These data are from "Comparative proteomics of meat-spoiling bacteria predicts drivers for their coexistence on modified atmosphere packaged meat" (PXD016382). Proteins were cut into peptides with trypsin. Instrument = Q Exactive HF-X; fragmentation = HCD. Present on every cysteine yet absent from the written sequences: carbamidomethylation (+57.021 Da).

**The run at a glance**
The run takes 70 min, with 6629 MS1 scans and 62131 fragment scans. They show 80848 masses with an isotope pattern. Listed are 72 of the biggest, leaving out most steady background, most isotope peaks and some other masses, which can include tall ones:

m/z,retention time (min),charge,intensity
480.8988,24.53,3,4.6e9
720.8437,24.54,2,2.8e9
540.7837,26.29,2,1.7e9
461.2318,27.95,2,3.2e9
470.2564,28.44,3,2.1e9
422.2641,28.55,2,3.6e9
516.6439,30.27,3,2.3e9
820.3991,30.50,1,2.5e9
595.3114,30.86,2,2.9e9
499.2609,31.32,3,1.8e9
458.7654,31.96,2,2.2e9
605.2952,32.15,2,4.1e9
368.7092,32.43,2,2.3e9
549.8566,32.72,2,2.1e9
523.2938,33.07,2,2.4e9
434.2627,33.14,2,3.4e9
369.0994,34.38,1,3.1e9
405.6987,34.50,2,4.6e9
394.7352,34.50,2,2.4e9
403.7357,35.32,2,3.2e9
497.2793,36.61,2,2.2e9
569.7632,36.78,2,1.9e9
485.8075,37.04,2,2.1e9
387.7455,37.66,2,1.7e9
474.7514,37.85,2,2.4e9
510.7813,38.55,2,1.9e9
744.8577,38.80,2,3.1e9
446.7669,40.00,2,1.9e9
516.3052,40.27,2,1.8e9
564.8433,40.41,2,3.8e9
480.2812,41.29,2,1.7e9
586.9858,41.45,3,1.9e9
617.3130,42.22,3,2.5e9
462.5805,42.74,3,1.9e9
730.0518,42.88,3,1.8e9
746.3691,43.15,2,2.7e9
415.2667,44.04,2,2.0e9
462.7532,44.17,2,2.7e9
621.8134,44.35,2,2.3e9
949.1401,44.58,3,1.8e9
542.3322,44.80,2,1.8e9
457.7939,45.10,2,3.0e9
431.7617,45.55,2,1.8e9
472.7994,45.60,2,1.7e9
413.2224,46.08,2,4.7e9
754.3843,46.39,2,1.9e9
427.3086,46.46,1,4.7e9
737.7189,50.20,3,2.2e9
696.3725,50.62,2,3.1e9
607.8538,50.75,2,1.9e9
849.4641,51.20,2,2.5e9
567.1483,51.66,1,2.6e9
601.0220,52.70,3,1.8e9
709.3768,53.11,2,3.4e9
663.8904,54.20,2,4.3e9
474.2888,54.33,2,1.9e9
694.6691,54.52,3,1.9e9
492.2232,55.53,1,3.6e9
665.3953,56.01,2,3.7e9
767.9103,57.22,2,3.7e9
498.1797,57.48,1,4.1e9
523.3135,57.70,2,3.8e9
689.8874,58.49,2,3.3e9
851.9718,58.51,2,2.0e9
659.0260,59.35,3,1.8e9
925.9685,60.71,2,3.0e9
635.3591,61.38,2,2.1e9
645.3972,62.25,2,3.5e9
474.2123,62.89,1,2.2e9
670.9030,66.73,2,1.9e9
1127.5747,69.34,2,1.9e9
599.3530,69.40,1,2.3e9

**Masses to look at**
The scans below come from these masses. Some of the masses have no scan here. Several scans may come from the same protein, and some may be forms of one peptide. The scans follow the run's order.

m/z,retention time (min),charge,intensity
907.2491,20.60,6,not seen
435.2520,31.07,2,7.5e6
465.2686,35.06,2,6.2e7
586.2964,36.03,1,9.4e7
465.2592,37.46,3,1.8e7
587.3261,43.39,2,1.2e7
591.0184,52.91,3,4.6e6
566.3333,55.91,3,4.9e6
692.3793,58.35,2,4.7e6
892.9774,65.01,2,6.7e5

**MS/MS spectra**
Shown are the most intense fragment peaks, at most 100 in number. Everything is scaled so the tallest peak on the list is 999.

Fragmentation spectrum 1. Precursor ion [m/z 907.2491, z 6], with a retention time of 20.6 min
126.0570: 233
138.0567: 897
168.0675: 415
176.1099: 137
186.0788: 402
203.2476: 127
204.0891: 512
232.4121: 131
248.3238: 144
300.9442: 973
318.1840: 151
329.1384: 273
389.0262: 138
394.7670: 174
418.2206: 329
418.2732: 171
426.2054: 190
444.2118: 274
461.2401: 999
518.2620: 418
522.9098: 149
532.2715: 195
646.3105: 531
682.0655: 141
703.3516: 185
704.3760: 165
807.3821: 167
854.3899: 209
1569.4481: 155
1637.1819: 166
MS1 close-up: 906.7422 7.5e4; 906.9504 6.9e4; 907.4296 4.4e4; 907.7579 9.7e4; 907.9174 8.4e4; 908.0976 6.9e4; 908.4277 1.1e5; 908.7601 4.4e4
Likeliest peptide: none found

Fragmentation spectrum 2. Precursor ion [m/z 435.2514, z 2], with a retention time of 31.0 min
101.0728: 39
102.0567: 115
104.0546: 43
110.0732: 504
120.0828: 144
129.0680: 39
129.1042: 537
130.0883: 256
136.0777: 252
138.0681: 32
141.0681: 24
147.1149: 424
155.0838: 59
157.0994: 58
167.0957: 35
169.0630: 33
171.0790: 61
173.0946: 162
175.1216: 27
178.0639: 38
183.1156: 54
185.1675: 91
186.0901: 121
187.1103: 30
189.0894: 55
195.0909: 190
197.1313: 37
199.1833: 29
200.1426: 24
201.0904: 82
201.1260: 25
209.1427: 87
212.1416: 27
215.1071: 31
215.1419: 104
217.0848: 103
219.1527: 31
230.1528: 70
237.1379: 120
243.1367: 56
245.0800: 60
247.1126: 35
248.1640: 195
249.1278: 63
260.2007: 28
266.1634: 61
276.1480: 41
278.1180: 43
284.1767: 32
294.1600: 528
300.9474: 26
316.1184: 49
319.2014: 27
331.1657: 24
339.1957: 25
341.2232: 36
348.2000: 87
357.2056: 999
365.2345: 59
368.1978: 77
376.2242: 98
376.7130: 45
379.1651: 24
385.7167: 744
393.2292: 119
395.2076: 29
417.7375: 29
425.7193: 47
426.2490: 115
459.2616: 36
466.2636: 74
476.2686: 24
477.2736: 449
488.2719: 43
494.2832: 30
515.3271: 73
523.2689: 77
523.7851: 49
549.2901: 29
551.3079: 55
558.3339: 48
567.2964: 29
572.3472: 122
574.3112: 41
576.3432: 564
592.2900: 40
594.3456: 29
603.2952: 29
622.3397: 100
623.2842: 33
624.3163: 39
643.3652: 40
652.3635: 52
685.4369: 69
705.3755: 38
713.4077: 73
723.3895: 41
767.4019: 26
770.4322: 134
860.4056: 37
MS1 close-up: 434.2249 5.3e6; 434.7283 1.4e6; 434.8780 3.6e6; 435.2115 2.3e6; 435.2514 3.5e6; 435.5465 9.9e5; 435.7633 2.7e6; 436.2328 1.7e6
Likeliest peptide: KHLDQTK (prob. 85%)
From: Helix-turn-helix transcriptional regulator (KIJ12_05065, A0A9Q3SVH5, Leuconostoc gasicomitatum)
Labelled peaks:
* 129.1042 = y1-H2O
* 294.1600 = y5-NH3++
* 110.0732 = H immonium
* 147.1149 = y1
* 130.0883 = y1-NH3
* 248.1640 = y2
* 426.2490 = parent-H2O++
* 622.3397 = b5
* 376.2242 = y3
* 230.1528 = y2-H2O
* 266.1634 = b2
* 723.3895 = b6
* 101.0728 = Q immonium
* 705.3755 = b6-H2O
* 494.2832 = b4
* 594.3456 = a5
* 476.2686 = b4-H2O

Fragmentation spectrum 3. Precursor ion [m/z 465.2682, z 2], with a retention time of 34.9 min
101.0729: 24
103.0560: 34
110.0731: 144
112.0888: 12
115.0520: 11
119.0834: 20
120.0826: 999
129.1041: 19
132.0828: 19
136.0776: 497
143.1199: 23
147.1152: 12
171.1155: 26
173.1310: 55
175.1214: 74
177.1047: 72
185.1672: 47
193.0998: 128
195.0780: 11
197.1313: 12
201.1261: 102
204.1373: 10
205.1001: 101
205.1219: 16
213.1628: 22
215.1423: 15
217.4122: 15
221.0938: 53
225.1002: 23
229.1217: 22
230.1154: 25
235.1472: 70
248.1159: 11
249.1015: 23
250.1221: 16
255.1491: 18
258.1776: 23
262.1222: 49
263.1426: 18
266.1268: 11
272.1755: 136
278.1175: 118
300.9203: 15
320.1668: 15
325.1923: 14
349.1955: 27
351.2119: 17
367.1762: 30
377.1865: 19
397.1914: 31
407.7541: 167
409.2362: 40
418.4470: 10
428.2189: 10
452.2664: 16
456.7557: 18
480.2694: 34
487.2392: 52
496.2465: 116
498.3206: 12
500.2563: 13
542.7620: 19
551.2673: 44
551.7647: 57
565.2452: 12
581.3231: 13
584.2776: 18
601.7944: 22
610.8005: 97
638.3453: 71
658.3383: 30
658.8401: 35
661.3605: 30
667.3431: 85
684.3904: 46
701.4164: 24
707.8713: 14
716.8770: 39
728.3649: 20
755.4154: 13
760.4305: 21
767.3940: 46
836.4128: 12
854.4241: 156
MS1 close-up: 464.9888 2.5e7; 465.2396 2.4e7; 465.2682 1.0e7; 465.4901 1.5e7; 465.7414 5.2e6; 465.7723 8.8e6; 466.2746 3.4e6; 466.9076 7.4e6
Likeliest peptide: not identified

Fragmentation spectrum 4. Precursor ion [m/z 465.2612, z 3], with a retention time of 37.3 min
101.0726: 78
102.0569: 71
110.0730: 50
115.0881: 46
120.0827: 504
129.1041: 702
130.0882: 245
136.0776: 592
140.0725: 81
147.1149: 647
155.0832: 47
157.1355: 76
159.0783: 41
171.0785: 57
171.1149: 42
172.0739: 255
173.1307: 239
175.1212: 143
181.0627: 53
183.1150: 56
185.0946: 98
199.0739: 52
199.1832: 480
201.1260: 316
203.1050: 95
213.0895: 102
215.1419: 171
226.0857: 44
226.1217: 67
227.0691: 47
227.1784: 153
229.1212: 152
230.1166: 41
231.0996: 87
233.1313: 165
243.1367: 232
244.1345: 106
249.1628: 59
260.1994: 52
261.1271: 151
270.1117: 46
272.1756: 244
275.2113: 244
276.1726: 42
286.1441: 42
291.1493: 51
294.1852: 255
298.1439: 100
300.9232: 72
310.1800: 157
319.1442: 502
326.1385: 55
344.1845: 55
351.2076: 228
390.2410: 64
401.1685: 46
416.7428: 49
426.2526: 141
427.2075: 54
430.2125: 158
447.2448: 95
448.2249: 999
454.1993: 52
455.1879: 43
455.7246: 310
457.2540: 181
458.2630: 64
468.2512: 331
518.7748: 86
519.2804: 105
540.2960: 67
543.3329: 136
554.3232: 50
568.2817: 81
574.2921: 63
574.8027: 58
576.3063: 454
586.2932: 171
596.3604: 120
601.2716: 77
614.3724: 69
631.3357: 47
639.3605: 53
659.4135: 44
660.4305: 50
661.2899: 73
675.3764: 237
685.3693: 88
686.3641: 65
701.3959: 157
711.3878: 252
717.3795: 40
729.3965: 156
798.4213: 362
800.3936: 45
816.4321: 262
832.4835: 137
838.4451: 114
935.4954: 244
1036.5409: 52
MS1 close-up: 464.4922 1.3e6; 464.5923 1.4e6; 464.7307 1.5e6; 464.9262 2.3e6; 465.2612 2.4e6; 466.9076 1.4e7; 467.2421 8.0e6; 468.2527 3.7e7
Likeliest peptide: unidentified

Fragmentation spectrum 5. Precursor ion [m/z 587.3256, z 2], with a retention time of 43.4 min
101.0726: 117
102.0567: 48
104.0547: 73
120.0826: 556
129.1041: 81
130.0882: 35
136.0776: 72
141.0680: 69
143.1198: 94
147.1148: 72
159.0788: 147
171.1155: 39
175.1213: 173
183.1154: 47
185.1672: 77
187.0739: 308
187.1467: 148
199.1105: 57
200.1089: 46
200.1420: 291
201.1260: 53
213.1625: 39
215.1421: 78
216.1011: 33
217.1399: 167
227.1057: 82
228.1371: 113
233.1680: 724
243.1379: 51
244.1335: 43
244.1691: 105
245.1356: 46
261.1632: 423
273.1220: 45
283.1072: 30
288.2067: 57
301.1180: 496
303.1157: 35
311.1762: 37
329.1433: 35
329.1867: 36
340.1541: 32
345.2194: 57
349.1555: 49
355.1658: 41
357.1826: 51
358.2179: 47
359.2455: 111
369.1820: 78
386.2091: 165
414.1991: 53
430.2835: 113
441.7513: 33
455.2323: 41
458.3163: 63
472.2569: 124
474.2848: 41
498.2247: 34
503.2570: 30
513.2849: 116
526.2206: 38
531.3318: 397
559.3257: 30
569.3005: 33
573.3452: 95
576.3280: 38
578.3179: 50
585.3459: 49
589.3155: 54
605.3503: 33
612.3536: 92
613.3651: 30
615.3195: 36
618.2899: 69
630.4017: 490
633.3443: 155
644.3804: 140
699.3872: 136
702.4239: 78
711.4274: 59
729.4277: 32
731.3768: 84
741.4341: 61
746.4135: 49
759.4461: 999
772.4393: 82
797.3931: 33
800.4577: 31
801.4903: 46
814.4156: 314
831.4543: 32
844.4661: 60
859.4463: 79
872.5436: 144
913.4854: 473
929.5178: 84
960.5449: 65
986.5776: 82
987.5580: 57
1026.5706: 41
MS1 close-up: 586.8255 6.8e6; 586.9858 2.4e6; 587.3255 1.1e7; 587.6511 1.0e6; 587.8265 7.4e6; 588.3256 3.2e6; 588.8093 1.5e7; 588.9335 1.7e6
Likeliest peptide: FLVDNINNPK (prob. 99%)
From: LacI family DNA-binding transcriptional regulator (RAK27_09370, A0AAW9K5B4)
Labelled peaks:
* 233.1680 = a2
* 120.0826 = F immonium
* 913.4854 = y8
* 261.1632 = b2
* 814.4156 = y7
* 699.3872 = y6
* 472.2569 = y4
* 244.1691 = y2
* 129.1041 = y1-H2O
* 147.1148 = y1
* 578.3179 = parent-H2O++
* 585.3459 = y5
* 455.2323 = y4-NH3
* 1026.5706 = y9
* 130.0882 = y1-NH3
* 797.3931 = y7-NH3
Probably mixed in: GENIEVTAAIR, 2+, precursor 586.83. Ions: y1 175.1213, b2 187.0739, y2 288.2067, b3 301.1180, y3 359.2455, y4 430.2835, y5 531.3318, y6 630.4017, y7 759.4461, y9 986.5776

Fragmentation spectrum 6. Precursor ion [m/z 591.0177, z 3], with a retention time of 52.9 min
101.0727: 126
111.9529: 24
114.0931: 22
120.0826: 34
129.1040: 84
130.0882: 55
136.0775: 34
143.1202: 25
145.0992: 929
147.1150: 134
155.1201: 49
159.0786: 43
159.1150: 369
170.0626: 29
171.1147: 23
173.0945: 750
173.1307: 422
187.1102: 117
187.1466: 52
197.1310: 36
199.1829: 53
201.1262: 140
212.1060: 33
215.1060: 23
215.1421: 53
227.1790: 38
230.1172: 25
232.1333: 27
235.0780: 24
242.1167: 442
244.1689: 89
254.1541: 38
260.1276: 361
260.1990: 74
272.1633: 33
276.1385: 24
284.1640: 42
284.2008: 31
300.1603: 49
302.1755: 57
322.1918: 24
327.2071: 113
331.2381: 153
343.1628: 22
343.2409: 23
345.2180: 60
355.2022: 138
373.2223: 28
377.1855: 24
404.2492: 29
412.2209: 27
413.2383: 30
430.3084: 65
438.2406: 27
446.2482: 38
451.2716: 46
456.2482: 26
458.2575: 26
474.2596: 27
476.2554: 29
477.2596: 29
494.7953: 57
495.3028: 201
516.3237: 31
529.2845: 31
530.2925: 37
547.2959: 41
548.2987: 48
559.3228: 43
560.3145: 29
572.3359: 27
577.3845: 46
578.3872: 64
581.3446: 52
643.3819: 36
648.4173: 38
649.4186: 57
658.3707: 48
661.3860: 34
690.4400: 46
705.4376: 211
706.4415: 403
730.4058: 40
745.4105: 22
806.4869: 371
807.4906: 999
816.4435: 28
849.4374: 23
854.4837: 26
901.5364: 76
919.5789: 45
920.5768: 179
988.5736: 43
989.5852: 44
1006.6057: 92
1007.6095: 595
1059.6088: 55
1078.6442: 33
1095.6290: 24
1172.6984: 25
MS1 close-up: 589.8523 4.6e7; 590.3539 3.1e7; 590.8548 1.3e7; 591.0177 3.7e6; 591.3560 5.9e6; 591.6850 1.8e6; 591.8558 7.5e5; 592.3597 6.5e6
Likeliest peptide: SVEGIILASPNPIHVPK (prob. 90%)
From: LacI family DNA-binding transcriptional regulator (RAK27_09370, A0AAW9K5B4)
Labelled peaks:
* 159.1150 = a2
* 147.1150 = y1
* 187.1102 = b2
* 244.1689 = y2
* 129.1040 = y1-H2O
* 901.5364 = y8
* 1059.6088 = y10
* 130.0882 = y1-NH3
* 451.2716 = y8++
* 690.4400 = y6
* 989.5852 = y9 iso1
* 988.5736 = y9
* 1172.6984 = y11
* 343.2409 = y3
Probably mixed in: TASITGAFVALK, 2+, precursor 589.85. Ions: b2 173.0945, b3 260.1276, y2 260.1990, y3 331.2381, y4 430.3084, b5 474.2596, y6 648.4173, y7 705.4376, y8 806.4869, y9 919.5789, y10 1006.6057

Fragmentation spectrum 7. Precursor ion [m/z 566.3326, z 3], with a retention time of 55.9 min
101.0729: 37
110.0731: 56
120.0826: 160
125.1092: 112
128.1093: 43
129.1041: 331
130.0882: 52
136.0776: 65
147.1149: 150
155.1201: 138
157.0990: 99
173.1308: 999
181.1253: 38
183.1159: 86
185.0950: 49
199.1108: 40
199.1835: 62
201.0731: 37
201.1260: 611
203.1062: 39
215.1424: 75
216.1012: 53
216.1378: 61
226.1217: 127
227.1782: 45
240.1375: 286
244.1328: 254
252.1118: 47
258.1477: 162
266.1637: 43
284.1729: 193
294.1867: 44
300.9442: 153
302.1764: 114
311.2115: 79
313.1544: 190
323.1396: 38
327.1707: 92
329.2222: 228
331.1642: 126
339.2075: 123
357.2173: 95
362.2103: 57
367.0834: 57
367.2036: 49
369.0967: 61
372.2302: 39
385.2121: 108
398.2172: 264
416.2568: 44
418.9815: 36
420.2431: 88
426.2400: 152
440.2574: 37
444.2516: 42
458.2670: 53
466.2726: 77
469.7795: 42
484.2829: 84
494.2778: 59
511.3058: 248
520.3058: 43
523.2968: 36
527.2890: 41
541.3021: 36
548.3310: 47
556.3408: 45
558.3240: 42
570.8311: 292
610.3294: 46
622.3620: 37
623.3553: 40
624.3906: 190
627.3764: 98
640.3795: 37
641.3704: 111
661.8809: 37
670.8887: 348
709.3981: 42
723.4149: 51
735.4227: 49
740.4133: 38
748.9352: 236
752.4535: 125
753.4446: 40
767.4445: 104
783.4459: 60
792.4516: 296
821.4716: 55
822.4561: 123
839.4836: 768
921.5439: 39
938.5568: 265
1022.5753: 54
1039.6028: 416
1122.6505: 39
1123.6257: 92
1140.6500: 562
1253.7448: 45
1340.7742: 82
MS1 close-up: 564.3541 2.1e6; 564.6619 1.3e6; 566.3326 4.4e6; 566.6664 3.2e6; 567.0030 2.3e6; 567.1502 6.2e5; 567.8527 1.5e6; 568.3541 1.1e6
Likeliest peptide: LSGVSITTVSQILNHK (prob. 99%)
From: LacI family DNA-binding transcriptional regulator (RAK27_09370, A0AAW9K5B4)
Labelled peaks:
* 173.1308 = a2
* 839.4836 = y7
* 201.1260 = b2
* 1140.6500 = y10
* 1039.6028 = y9
* 670.8887 = y12++
* 129.1041 = y1-H2O
* 792.4516 = y15++
* 570.8311 = y10++
* 240.1375 = b3-H2O
* 938.5568 = y8
* 398.2172 = y3
* 244.1328 = SGV internal
* 511.3058 = y4
* 748.9352 = y14++
* 329.2222 = a4
* 284.1729 = y2
* 624.3906 = y5
* 258.1477 = b3
* 426.2400 = b5-H2O
* 147.1149 = y1
* 226.1217 = SGV-H2O internal
* 331.1642 = SGVS internal
* 752.4535 = y6
* 822.4561 = y7-NH3
* 339.2075 = b4-H2O
* 302.1764 = SIT internal
* 157.0990 = GV internal
* 627.3764 = y11++
* 357.2173 = b4
* 1123.6257 = y10-NH3
* 420.2431 = y7++
* 183.1159 = b2-H2O
* 1340.7742 = y12
* 215.1424 = IT internal
* 199.1835 = IL-CO internal
* 783.4459 = y15-H2O++
* 494.2778 = y4-NH3
* 110.0731 = H immonium
* 821.4716 = y7-H2O
* 1022.5753 = y9-NH3
* 216.1012 = SQ internal
* 130.0882 = y1-NH3
* 735.4227 = y6-NH3
* 185.0950 = TT-H2O internal
* 252.1118 = NH internal
* 227.1782 = IL internal
* 1253.7448 = y11
* 416.2568 = a5
* 266.1637 = y2-H2O
* 520.3058 = y9++
* 444.2516 = b5
* 469.7795 = y8++
* 1122.6505 = y10-H2O
* 203.1062 = TT internal
* 740.4133 = y14-NH3++
* 640.3795 = b7-H2O
* 661.8809 = y12-H2O++
* 101.0729 = Q immonium

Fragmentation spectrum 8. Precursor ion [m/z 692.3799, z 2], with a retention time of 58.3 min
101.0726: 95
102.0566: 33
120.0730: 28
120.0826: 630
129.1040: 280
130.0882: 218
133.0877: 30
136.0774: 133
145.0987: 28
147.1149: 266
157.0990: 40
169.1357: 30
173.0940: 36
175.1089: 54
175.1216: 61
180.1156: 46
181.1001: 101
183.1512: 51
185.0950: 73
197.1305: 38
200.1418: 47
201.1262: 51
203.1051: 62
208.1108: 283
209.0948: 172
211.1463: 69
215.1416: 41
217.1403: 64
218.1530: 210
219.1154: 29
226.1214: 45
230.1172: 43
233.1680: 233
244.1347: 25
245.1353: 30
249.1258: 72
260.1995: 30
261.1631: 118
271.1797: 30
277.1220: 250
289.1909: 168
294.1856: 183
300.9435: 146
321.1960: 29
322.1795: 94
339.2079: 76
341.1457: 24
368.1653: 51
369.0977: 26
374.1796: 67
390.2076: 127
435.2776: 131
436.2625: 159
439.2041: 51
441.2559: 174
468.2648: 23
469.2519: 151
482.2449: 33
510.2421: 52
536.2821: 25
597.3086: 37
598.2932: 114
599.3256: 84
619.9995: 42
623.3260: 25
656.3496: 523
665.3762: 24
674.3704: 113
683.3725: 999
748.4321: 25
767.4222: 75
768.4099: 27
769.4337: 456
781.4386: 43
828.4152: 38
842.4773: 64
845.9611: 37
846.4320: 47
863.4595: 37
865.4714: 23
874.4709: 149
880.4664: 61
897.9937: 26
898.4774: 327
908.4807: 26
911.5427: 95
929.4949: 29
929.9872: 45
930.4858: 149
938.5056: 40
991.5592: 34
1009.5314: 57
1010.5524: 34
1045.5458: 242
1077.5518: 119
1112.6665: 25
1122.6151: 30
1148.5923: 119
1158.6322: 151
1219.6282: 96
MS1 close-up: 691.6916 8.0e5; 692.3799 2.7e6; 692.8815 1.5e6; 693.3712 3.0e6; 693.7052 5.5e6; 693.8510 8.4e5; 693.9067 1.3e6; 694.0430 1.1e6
Likeliest peptide: QPIFEIGYFAAK (prob. 99%)
From: LacI family DNA-binding transcriptional regulator (RAK27_09370, A0AAW9K5B4)
Labelled peaks:
* 683.3725 = parent-H2O++
* 120.0826 = F immonium
* 656.3496 = y6
* 769.4337 = y7
* 898.4774 = y8
* 208.1108 = b2-H2O
* 129.1040 = y1-H2O
* 147.1149 = y1
* 277.1220 = FE internal
* 1045.5458 = y9
* 233.1680 = IF-CO internal
* 130.0882 = y1-NH3
* 218.1530 = y2
* 209.0948 = b2-NH3
* 289.1909 = y3
* 436.2625 = y4
* 469.2519 = b4-NH3
* 1158.6322 = y10
* 930.4858 = b8-H2O
* 136.0774 = Y immonium
* 390.2076 = IFE internal
* 1077.5518 = b9-H2O
* 1148.5923 = b10-H2O
* 261.1631 = IF internal
* 598.2932 = b5-NH3
* 1219.6282 = b11-H2O
* 101.0726 = a1
* 322.1795 = b3-NH3
* 599.3256 = y5
* 339.2079 = b3
* 767.4222 = b7-H2O
* 249.1258 = FE-CO internal
* 211.1463 = PI internal
* 880.4664 = y8-H2O
* 201.1262 = y2-NH3
* 439.2041 = GYFA internal
* 368.1653 = GYF internal
* 183.1512 = PI-CO internal
* 200.1418 = y2-H2O
* 226.1214 = b2
* 597.3086 = b5-H2O
* 102.0566 = E immonium
* 271.1797 = y3-H2O
* 321.1960 = b3-H2O
* 219.1154 = FA internal
* 768.4099 = b7-NH3
* 468.2648 = b4-H2O
Probably mixed in: TTQGETIDQLKDVIEM(ox)IK, 3+, precursor 693.37. Ions: b2 203.1051, y2 260.1995, y4 536.2821, y6 748.4321, y7 863.4595, y8 991.5592

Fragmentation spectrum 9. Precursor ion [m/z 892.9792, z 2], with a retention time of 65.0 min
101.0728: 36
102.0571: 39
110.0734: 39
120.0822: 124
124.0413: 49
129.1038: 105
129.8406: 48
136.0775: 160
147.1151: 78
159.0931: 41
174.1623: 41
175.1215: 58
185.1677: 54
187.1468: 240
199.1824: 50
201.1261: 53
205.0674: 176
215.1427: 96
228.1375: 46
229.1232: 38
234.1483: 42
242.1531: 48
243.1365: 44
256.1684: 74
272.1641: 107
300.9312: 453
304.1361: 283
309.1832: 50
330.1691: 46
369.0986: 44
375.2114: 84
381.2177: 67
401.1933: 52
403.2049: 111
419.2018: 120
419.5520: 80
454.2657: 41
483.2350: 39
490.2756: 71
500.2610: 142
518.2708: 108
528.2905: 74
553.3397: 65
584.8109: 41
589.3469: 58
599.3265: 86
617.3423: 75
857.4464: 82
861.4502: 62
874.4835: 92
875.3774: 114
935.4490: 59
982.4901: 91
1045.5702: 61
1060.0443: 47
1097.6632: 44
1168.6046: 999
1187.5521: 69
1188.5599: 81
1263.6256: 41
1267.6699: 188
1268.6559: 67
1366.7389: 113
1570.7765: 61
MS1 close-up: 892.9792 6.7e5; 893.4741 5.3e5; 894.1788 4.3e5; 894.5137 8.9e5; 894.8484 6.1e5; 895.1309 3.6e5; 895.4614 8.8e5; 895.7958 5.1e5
Likeliest peptide: TIGM(ox)VVPDVTDLFFSK (prob. 90%)
From: LacI family DNA-binding transcriptional regulator (RAK27_09370, A0AAW9K5B4)
Labelled peaks:
* 1168.6046 = y10
* 304.1361 = GM(ox)V internal
* 187.1468 = a2
* 1267.6699 = y11
* 205.0674 = GM(ox) internal
* 500.2610 = b5-H2O
* 120.0822 = F immonium
* 419.2018 = b4
* 1366.7389 = y12
* 403.2049 = GM(ox)VV internal
* 518.2708 = b5
* 272.1641 = b3
* 129.1038 = y1-H2O
* 215.1427 = b2
* 599.3265 = b6-H2O
* 857.4464 = y7
* 147.1151 = y1
* 617.3423 = b6
* 528.2905 = y4
* 490.2756 = a5
* 381.2177 = y3
* 553.3397 = b6-CH4SO
* 589.3469 = a6
* 201.1261 = VT internal
* 401.1933 = b4-H2O
* 330.1691 = TDL internal
* 234.1483 = y2
* 584.8109 = y10++
* 229.1232 = DL internal

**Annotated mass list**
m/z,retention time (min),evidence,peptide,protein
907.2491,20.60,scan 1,no label,-
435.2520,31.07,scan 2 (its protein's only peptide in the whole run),KHLDQTK,Helix-turn-helix transcriptional regulator (A0A9Q3SVH5) (rests on one peptide)
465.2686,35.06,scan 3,no label,-
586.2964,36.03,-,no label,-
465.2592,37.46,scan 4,no label,-
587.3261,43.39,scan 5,FLVDNINNPK,LacI family DNA-binding transcriptional regulator (A0AAW9K5B4)
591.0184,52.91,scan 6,SVEGIILASPNPIHVPK,LacI family DNA-binding transcriptional regulator (A0AAW9K5B4)
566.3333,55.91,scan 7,LSGVSITTVSQILNHK,LacI family DNA-binding transcriptional regulator (A0AAW9K5B4)
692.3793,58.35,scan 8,QPIFEIGYFAAK,LacI family DNA-binding transcriptional regulator (A0AAW9K5B4)
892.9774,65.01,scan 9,TIGM(ox)VVPDVTDLFFSK,LacI family DNA-binding transcriptional regulator (A0AAW9K5B4)

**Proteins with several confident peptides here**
- Scans 5, 6, 7, 8 and 9: 5 peptides of LacI family DNA-binding transcriptional regulator (RAK27_09370, A0AAW9K5B4). These scans cover residues 11-26, 63-78, 117-133 and 292-313 of its 335 residues.